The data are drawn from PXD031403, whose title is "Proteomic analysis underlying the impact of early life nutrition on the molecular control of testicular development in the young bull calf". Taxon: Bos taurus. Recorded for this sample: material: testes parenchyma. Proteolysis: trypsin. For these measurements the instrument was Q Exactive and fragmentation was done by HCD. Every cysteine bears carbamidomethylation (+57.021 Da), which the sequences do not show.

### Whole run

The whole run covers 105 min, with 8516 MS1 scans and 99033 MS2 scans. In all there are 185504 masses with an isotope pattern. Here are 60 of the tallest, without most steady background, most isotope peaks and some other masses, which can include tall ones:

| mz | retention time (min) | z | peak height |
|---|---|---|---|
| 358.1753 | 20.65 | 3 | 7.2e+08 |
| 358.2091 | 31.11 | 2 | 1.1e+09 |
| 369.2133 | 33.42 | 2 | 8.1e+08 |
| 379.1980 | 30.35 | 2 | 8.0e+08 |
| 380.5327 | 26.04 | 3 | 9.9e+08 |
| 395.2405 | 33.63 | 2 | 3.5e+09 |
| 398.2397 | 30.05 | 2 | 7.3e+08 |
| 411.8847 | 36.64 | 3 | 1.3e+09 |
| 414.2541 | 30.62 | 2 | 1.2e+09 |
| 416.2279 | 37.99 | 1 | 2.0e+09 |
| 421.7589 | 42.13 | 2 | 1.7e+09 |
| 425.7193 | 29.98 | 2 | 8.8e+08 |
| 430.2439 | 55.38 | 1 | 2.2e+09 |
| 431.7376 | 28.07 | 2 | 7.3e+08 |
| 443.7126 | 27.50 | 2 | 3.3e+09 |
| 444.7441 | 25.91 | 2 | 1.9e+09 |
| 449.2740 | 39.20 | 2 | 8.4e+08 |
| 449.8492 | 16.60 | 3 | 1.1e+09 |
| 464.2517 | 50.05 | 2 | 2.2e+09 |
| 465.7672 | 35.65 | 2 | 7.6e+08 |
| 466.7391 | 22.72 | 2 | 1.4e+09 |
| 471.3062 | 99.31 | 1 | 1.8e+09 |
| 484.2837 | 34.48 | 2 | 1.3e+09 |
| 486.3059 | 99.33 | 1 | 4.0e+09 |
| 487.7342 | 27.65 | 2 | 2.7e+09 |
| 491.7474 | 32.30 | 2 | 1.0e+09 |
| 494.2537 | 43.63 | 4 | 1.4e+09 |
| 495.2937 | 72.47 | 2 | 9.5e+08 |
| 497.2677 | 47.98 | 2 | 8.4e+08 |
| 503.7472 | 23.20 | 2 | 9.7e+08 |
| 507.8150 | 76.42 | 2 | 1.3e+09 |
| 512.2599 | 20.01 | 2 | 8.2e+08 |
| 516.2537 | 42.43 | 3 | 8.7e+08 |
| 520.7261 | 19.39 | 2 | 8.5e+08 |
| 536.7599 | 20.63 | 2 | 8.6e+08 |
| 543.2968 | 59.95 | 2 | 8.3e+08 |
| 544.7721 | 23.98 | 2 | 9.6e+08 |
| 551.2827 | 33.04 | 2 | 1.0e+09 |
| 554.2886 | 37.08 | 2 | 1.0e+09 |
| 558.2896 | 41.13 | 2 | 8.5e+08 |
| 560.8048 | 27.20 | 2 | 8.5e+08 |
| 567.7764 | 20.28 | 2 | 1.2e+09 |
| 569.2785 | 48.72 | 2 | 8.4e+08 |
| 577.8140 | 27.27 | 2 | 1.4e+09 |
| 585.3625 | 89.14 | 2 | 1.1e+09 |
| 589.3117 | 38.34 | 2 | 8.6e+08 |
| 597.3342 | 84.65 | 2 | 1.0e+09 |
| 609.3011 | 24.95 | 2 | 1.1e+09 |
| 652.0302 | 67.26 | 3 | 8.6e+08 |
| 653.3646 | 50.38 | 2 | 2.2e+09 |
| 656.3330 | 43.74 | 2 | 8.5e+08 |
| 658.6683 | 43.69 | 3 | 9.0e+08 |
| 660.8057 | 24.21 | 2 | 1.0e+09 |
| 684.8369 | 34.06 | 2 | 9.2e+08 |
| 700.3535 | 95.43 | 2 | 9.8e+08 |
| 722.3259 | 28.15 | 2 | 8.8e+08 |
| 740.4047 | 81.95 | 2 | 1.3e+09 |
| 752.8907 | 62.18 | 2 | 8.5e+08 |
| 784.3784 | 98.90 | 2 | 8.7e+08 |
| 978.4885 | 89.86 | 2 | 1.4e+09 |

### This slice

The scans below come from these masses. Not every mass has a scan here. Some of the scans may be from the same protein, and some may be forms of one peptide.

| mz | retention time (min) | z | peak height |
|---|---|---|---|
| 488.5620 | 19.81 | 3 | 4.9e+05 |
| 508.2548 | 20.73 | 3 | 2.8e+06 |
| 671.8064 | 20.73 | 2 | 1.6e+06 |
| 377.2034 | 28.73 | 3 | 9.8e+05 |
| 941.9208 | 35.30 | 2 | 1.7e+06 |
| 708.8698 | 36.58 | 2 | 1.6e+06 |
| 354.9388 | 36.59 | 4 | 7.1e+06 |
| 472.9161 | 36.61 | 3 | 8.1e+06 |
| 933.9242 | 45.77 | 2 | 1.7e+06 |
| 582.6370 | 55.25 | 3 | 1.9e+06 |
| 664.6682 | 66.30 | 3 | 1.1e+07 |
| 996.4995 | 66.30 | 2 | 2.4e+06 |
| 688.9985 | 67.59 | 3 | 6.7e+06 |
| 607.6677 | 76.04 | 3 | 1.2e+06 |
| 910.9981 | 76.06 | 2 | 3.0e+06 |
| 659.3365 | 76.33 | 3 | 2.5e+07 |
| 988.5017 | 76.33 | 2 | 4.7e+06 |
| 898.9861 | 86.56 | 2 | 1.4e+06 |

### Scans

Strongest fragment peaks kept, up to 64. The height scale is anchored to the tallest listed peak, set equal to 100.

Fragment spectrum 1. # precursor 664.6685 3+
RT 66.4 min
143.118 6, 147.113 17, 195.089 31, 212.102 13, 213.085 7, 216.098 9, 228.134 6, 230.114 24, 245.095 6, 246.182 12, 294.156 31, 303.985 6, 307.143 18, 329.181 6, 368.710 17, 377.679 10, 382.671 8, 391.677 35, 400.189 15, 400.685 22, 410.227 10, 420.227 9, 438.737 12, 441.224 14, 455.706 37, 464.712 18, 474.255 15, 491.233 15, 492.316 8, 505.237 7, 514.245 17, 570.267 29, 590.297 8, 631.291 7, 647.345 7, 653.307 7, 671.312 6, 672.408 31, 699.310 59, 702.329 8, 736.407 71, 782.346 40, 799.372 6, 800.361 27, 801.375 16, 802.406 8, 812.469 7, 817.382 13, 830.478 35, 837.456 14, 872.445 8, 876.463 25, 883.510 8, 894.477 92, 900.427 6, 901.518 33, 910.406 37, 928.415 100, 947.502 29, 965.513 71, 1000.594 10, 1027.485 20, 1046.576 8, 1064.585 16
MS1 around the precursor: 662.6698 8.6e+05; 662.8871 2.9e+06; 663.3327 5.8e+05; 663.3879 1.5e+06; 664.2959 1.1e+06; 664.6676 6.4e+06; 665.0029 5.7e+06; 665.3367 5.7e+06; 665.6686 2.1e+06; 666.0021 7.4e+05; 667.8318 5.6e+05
Annotated peaks:
y1	147.113
y2	246.182
y4	492.316
y6	736.407
y6^2	368.710
y7	837.456
y8	894.477
y9	965.513
y10	1064.585
y12^2	647.345
b2	195.089
b3	294.156
b4	441.224
b5	570.267
b6	699.310
b7	800.361
b7^2	400.685
b8	928.415
b8^2	464.712
b9	1027.485
b9^2	514.245
y6-CH4SO	672.408
y7-H2O^2	410.227
y8-CH4SO	830.478
y8-H2O	876.463
y8-H2O^2	438.737
y9-CH4SO	901.518
y9-H2O	947.502
y9-H2O^2	474.255
y10-H2O	1046.576
b7-H2O	782.346
b7-H2O^2	391.677
b8-H2O	910.406
b8-H2O^2	455.706
b9-H2O^2	505.237
a6	671.312
a8	900.427
internal-TQ-H2O	212.102
internal-QV	228.134
internal-TQ	230.114
internal-PM[+15.9949]	245.095
internal-TQV	329.181
internal-PM[+15.9949]FV	491.233
internal-PM[+15.9949]FVV	590.297
Proposed peptide: GHVFEETQVAGTPM[+15.9949]FVVK - confident
Protein: Elongation factor 2 (EEF2, Q3SYU2)

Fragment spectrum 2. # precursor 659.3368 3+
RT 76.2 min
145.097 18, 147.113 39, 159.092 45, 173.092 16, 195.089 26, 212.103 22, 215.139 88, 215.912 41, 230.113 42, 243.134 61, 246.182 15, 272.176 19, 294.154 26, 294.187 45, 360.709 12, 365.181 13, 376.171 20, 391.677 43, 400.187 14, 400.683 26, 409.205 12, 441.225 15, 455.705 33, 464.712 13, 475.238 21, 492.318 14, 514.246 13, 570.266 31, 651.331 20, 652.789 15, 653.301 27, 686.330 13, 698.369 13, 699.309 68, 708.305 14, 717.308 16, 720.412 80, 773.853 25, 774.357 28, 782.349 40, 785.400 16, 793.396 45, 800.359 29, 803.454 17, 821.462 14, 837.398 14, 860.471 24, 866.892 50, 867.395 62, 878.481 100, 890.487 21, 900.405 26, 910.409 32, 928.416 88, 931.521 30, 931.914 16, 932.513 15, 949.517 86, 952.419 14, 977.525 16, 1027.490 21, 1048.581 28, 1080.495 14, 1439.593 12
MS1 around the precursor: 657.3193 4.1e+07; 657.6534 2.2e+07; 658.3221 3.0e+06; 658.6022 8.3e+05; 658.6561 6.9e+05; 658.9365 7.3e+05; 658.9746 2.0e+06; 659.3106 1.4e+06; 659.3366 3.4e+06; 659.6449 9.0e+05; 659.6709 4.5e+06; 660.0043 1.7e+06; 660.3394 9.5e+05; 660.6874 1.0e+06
Against scan 1, the neutral mass is about 16.00 Da lighter. Recurring here: scan 1's b7^2, b8, b8^2, b9, b9^2, y1, y2 and y4. Shifted by that mass, divided by the ion's charge: scan 1's y6 to 720.412, y6^2 to 360.709, y7 to 821.462, y8 to 878.481, y9 to 949.517.
Annotated peaks:
y1	147.113
y2	246.182
y4	492.318
y6	720.412
y6^2	360.709
y7	821.462
y8	878.481
y9	949.517
y10	1048.581
b2	195.089
b3	294.154
b4	441.225
b5	570.266
b6	699.309
b7	800.359
b7^2	400.683
b8	928.416
b8^2	464.712
b9	1027.490
b9^2	514.246
y7-H2O	803.454
y8-H2O	860.471
b7-H2O	782.349
b7-H2O^2	391.677
b8-H2O	910.409
b8-H2O^2	455.705
internal-TQ-H2O	212.103
internal-TQ	230.113
internal-PMF	376.171
internal-PMFV	475.238
Proposed peptide: GHVFEETQVAGTPMFVVK - confident
Protein: Elongation factor 2 (EEF2, Q3SYU2)

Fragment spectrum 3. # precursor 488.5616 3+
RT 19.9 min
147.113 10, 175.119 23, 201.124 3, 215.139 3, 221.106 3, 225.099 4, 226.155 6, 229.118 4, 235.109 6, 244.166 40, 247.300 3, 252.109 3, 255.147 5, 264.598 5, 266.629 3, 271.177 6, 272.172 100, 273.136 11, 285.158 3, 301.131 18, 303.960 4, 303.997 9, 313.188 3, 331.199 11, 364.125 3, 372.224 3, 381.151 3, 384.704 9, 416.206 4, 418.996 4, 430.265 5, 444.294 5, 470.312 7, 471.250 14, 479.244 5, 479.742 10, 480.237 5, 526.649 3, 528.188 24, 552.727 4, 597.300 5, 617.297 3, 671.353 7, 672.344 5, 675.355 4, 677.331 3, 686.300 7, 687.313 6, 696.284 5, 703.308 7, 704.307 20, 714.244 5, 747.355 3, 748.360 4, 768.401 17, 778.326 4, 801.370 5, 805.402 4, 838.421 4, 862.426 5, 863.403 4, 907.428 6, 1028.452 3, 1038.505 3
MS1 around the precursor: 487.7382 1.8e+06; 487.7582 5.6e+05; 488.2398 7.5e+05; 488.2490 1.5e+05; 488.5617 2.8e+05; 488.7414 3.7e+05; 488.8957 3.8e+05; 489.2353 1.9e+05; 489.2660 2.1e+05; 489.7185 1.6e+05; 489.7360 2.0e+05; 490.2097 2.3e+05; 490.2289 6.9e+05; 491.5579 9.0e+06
Annotated peaks:
y1	175.119
y7	671.353
y8	768.401
y8^2	384.704
b2	252.109
b3	381.151
b4	528.188
b4^2	264.598
b6	696.284
b3-NH3	364.125
Proposed peptide: NHEM[+15.9949]PAPPASPSGR - fairly confident
Protein: Biorientation of chromosomes in cell division 1 like 1 (BOD1L1, A0AAA9T5M5)

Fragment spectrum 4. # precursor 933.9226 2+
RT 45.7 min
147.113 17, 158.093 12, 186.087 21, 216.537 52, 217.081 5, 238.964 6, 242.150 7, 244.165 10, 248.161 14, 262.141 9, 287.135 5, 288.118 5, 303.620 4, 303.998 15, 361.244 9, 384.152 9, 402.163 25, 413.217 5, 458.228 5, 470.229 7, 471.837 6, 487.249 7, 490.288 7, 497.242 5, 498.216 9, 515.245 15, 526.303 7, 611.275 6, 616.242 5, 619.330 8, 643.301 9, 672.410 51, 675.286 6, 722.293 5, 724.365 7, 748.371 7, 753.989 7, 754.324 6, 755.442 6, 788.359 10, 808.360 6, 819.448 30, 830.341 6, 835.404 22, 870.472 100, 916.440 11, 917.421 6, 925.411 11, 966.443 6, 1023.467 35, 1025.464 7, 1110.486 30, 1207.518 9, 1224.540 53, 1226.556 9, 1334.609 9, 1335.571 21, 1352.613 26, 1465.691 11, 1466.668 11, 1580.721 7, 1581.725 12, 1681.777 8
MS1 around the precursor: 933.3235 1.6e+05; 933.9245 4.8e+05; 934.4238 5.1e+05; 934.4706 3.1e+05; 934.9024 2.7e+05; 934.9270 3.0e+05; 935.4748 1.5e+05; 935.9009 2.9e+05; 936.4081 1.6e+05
Annotated peaks:
y1	147.113
y2	248.161
y3	361.244
y4	490.288
y5	619.330
y6	748.371
y7	835.404
y8	966.443
y9	1023.467
y10	1110.486
y11	1224.540
y12	1352.613
y13	1465.691
y14	1580.721
y15	1681.777
b2	186.087
b3	287.135
b4	402.163
b5	515.245
b6	643.301
y11-NH3	1207.518
y12-NH3	1335.571
b4-H2O	384.152
b5-H2O	497.242
b5-NH3	498.216
a2	158.093
a5	487.249
parent-NH3^2	925.411
internal-TD	217.081
internal-LQ	242.150
internal-ATD	288.118
internal-TDLQ	458.228
y14 M+1	1581.725
Proposed peptide: NATDLQNSGMSEEELTK - confident
Protein: Peroxisomal biogenesis factor 19 (PEX19, Q3SZD1)

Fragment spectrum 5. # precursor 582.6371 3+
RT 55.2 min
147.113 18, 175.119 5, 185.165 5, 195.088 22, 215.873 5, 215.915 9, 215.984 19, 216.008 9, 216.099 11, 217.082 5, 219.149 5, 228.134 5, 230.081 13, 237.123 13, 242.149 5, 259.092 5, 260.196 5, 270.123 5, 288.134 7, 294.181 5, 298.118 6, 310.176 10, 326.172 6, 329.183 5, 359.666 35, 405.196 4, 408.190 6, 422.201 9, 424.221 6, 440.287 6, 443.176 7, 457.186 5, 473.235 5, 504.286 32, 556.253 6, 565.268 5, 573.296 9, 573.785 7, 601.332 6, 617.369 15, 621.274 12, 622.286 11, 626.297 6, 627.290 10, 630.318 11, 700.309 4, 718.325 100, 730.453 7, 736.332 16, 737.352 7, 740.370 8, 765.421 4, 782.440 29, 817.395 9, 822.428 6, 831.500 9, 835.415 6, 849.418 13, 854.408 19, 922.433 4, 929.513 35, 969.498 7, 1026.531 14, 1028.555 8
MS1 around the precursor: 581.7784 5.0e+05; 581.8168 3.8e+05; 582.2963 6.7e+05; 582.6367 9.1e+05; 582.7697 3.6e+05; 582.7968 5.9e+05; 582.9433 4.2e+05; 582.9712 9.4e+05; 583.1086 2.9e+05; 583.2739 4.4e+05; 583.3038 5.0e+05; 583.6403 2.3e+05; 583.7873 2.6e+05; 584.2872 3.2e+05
Annotated peaks:
y1	147.113
y3	405.196
y5	621.274
y6	718.325
y6^2	359.666
y7	817.395
b2	216.099
b3	329.183
b7	782.440
b8	929.513
y6-H2O	700.309
b7-NH3	765.421
internal-PEV	326.172
internal-PSEE	443.176
Proposed peptide: TNLKPEVFVPSEEEK - confident
Protein: Biorientation of chromosomes in cell division 1 like 1 (BOD1L1, A0AAA9T5M5)
Apparently also in the isolation window: HGFDVALNYK, 2+, precursor 582.30. Ions: b2 195.088, y2 310.176, y3 424.221, b4 457.186, b5 556.253, b6 627.290, b7 740.370, y9 1026.531

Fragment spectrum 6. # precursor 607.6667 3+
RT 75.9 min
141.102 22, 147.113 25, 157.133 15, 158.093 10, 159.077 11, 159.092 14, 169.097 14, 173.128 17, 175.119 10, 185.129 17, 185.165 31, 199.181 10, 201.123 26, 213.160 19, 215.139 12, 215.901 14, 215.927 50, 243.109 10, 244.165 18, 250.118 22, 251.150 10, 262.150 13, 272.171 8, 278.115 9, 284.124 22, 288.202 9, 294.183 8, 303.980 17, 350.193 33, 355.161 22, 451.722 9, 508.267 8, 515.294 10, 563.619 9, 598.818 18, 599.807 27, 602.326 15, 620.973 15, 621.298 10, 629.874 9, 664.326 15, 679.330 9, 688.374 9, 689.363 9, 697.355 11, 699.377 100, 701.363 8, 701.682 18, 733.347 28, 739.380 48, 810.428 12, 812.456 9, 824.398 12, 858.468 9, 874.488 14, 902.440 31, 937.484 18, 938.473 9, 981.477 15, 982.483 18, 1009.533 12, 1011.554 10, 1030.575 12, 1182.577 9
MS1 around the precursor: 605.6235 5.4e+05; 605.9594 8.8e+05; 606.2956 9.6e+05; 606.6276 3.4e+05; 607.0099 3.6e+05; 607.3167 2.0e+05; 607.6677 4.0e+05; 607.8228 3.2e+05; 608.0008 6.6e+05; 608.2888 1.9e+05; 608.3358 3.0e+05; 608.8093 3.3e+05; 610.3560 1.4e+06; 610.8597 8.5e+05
Annotated peaks:
y1	175.119
y2	272.171
y5	515.294
y6	602.326
y7	699.377
y7^2	350.193
y8	812.456
y10	1011.554
b2	185.129
b7	697.355
b8	810.428
b10	1009.533
y1-NH3	158.093
b7-H2O	679.330
a2	157.133
internal-PEQ	355.161
Proposed peptide: ALASPEQLAQLPSSGVPR - confident
Protein: TSC22 domain family member 4 (TSC22D4, E1BFH5)

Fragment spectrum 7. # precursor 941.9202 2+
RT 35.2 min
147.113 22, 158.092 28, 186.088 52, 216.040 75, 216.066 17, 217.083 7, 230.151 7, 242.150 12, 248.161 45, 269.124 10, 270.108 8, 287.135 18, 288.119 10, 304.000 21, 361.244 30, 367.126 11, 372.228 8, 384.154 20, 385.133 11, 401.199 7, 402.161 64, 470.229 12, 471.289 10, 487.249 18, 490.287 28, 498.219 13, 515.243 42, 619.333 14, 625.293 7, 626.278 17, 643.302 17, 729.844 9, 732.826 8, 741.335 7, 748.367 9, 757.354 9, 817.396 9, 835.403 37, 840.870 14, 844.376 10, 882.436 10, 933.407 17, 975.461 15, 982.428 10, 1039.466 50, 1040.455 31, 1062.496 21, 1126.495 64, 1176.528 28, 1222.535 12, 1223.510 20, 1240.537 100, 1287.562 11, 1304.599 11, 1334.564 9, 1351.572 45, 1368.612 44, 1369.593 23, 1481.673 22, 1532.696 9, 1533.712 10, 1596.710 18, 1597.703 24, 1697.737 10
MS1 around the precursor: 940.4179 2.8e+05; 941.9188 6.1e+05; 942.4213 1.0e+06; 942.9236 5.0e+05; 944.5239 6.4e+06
Compared with scan 4, the neutral mass is about 16.00 Da heavier. Recurring here: scan 4's b6, y1, y2, y3, y4, y5, y6 and y7. Shifted by that mass: scan 4's y8 to 982.428, y9 to 1039.466, y10 to 1126.495, y11 to 1240.537, y12 to 1368.612.
Annotated peaks:
y1	147.113
y2	248.161
y3	361.244
y4	490.287
y5	619.333
y6	748.367
y7	835.403
y8	982.428
y9	1039.466
y10	1126.495
y11	1240.537
y12	1368.612
y13	1481.673
y13^2	741.335
y14	1596.710
y15	1697.737
b2	186.088
b3	287.135
b4	402.161
b5	515.243
b6	643.302
b7	757.354
b8	844.376
y2-H2O	230.151
y7-H2O	817.396
y9-CH4SO	975.461
y10-CH4SO	1062.496
y11-CH4SO	1176.528
y11-H2O	1222.535
y11-NH3	1223.510
y12-CH4SO	1304.599
y12-NH3	1351.572
y13-NH3^2	732.826
y14-CH4SO	1532.696
y15-NH3^2	840.870
b3-H2O	269.124
b3-NH3	270.108
b4-H2O	384.154
b4-NH3	385.133
b5-NH3	498.219
b6-H2O	625.293
b6-NH3	626.278
a2	158.092
a5	487.249
parent-NH3^2	933.407
internal-TD	217.083
internal-LQ	242.150
internal-ATD	288.119
y14-CH4SO M+1	1533.712
y14 M+1	1597.703
Proposed peptide: NATDLQNSGM[+15.9949]SEEELTK - confident
Protein: Peroxisomal biogenesis factor 19 (PEX19, Q3SZD1)

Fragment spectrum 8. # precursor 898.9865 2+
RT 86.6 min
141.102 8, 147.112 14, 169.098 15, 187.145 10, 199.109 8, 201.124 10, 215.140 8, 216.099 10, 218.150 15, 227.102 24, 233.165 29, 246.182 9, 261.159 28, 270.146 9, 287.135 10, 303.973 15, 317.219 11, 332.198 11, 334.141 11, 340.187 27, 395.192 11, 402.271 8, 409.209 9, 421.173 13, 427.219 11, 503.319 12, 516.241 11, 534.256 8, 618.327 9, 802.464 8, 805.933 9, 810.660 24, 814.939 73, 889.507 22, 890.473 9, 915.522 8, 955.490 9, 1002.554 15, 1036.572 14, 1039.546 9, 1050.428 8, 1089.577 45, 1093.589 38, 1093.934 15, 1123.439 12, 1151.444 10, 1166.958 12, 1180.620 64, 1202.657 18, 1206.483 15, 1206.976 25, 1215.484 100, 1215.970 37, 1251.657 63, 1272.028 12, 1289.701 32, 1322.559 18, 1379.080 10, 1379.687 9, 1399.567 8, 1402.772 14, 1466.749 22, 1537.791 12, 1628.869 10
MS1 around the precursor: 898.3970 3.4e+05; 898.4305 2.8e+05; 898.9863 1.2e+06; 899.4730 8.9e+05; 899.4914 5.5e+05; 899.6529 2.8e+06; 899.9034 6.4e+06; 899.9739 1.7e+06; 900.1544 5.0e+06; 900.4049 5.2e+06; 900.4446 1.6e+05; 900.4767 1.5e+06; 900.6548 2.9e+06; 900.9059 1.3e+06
Annotated peaks:
y1	147.112
y2	218.150
y3	317.219
y8	915.522
y9	1002.554
y10	1089.577
y11	1202.657
y12	1289.701
y13	1402.772
y15	1628.869
y15^2	814.939
b2	169.098
b4	395.192
y2-NH3	201.124
y15-H2O^2	805.933
a2	141.102
parent-NH3^2	890.473
internal-PEL	340.187
internal-PELS	427.219
Proposed peptide: PAPELSLSSQDLELVAK - confident
Protein: DNA fragmentation factor subunit alpha (DFFA, Q0VC37)

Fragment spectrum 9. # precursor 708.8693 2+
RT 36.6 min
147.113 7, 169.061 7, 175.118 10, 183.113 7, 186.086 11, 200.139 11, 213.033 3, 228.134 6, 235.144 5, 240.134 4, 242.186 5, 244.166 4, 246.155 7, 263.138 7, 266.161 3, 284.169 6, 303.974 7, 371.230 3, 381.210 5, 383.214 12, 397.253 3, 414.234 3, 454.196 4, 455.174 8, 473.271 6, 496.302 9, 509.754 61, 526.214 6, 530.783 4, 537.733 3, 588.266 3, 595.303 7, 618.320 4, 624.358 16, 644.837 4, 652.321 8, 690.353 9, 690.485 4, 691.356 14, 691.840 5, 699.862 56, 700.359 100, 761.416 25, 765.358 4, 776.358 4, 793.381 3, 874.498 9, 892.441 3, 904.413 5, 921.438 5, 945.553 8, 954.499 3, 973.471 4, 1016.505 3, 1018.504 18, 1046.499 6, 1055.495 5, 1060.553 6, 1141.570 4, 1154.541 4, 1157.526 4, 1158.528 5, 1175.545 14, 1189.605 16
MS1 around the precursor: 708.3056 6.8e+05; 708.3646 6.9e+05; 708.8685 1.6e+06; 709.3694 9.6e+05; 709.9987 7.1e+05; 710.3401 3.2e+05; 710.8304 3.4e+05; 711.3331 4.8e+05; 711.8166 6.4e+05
Annotated peaks:
y1	175.118
y2	246.155
y3	383.214
y4	496.302
y5	624.358
y6	761.416
y6^2	381.210
y7	874.498
y8^2	473.271
y9	1060.553
y9^2	530.783
y10	1189.605
y10^2	595.303
y11^2	644.837
b2	228.134
b7	793.381
b8	921.438
b4-H2O	454.196
b4-NH3	455.174
b5-NH3	526.214
b7-NH3	776.358
b8-NH3	904.413
b9-H2O	1016.505
b10-NH3	1154.541
a2	200.139
parent-H2O^2	699.862
parent-NH3^2	700.359
Proposed peptide: QVEDALHQLHAR - confident
Protein: 26S proteasome non-ATPase regulatory subunit 9 (PSMD9, Q3SZ19)

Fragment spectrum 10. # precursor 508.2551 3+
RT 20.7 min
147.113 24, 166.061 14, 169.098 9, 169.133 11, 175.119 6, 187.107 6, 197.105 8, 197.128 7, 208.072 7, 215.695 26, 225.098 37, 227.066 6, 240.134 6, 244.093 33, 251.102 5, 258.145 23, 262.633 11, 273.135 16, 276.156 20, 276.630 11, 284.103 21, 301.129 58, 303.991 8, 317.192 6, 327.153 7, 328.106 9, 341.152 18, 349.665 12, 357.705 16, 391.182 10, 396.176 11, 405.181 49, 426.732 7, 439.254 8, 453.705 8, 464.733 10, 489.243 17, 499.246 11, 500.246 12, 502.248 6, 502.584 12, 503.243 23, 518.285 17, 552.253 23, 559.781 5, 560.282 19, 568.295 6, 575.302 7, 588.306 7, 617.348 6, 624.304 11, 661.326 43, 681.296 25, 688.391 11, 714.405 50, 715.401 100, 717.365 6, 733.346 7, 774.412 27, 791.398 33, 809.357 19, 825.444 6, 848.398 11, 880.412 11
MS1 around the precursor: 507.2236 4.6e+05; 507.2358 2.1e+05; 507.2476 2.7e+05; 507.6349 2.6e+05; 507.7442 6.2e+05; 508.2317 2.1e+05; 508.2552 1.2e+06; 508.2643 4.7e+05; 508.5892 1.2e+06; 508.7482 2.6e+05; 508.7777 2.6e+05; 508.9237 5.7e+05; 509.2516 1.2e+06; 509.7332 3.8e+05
Annotated peaks:
y1	147.113
y2	276.156
y4	518.285
y5	617.348
y6	714.405
y6^2	357.705
b4	552.253
b4^2	276.630
b5	681.296
b5^2	341.152
b6	809.357
b6^2	405.181
b7^2	453.705
b8^2	503.243
b9^2	559.781
b10^2	624.304
y2-H2O	258.145
y7-NH3	825.444
b6-H2O^2	396.176
parent-H2O^3	502.248
parent-NH3^3	502.584
internal-PVLE	439.254
internal-PVLEE	568.295
Proposed peptide: EREHEQPVLEEK - confident
Protein: Biorientation of chromosomes in cell division 1 like 1 (BOD1L1, A0AAA9T5M5)

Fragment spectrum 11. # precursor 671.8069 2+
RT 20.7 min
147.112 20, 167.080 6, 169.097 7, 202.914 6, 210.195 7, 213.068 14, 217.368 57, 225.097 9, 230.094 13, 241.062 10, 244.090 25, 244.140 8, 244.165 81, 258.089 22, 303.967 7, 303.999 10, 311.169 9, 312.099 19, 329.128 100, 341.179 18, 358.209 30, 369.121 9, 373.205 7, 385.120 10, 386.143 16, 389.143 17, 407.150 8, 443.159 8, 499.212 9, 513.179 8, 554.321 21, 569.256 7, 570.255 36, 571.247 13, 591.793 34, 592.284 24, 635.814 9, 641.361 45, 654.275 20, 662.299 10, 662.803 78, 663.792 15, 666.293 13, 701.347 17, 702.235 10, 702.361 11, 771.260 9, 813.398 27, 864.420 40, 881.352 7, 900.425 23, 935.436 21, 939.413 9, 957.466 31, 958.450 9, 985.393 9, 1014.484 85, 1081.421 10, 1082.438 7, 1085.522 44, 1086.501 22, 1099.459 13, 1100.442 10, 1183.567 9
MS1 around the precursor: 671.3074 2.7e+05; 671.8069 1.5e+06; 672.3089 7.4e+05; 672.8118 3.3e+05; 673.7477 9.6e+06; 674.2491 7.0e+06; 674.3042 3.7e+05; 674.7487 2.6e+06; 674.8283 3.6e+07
Annotated peaks:
y1	147.112
y2	244.165
y3	358.209
y5	554.321
y6	641.361
y8	813.398
y9	900.425
y10	957.466
y11	1014.484
y12	1085.522
y13^2	591.793
b2	258.089
b3	329.128
b4	386.143
b11	985.393
b12	1099.459
y3-NH3	341.179
b9-H2O	771.260
b12-H2O	1081.421
b12-NH3	1082.438
a2	230.094
parent-H2O^2	662.803
internal-PA	169.097
internal-PVN	311.169
Proposed peptide: CPAGGSGDSPVNPK - confident
Protein: Biorientation of chromosomes in cell division 1 like 1 (BOD1L1, A0AAA9T5M5)

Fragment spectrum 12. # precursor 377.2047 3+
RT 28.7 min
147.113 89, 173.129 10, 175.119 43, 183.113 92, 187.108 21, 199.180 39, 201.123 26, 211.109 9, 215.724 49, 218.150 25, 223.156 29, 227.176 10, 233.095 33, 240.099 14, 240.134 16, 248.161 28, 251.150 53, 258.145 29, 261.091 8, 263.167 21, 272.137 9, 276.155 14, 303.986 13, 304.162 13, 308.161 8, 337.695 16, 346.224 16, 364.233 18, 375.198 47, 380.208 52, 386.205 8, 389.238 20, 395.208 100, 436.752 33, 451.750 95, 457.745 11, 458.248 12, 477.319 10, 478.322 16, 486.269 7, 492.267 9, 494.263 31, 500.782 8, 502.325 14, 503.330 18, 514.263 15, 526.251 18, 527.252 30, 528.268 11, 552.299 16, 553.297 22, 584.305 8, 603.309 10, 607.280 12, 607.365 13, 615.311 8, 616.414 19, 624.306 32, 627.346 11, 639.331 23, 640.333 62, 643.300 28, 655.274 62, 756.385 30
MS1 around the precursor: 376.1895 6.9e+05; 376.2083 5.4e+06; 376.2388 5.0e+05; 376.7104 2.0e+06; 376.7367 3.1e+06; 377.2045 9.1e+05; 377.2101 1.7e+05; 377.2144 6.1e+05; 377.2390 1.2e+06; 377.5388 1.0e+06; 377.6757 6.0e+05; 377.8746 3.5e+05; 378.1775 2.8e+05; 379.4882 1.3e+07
Annotated peaks:
y1	175.119
y2	304.162
y3	375.198
y5	603.309
y6^2	380.208
y7^2	436.752
y8^2	500.782
y8-NH3^2	492.267
b2-H2O	240.099
b5-H2O	624.306
Proposed peptide: EQIRDLAER - confident
Protein: TSC22 domain family member 4 (TSC22D4, E1BFH5)

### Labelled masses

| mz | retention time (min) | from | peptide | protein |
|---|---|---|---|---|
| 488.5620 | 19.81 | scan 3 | NHEM[+15.9949]PAPPASPSGR | BOD1L1 |
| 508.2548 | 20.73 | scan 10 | EREHEQPVLEEK | BOD1L1 |
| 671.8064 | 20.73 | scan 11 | CPAGGSGDSPVNPK | BOD1L1 |
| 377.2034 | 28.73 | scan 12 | EQIRDLAER | TSC22D4 |
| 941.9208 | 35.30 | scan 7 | NATDLQNSGM[+15.9949]SEEELTK | PEX19 |
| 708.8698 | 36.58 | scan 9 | QVEDALHQLHAR | PSMD9 |
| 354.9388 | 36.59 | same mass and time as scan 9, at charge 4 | QVEDALHQLHAR | PSMD9 |
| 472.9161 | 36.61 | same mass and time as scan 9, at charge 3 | QVEDALHQLHAR | PSMD9 |
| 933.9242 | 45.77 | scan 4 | NATDLQNSGMSEEELTK | PEX19 |
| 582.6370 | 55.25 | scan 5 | TNLKPEVFVPSEEEK | BOD1L1 |
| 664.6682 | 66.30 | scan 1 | GHVFEETQVAGTPM[+15.9949]FVVK | EEF2 |
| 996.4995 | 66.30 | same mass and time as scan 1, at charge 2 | GHVFEETQVAGTPM[+15.9949]FVVK | EEF2 |
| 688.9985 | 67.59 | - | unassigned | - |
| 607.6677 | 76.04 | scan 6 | ALASPEQLAQLPSSGVPR | TSC22D4 |
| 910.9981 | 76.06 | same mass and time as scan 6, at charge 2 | ALASPEQLAQLPSSGVPR | TSC22D4 |
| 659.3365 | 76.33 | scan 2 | GHVFEETQVAGTPMFVVK | EEF2 |
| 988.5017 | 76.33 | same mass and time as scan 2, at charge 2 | GHVFEETQVAGTPMFVVK | EEF2 |
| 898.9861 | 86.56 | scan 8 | PAPELSLSSQDLELVAK | DFFA |

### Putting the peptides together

- Scans 3, 5, 10 and 11: 4 peptides of Biorientation of chromosomes in cell division 1 like 1 (BOD1L1, A0AAA9T5M5). These scans cover residues 2231-2242, 2449-2462 and 2601-2629 of its 2982 residues.
- Scans 6 and 12: 2 peptides of TSC22 domain family member 4 (TSC22D4, E1BFH5). These scans cover residues 366-374 and 387-404 of its 415 residues.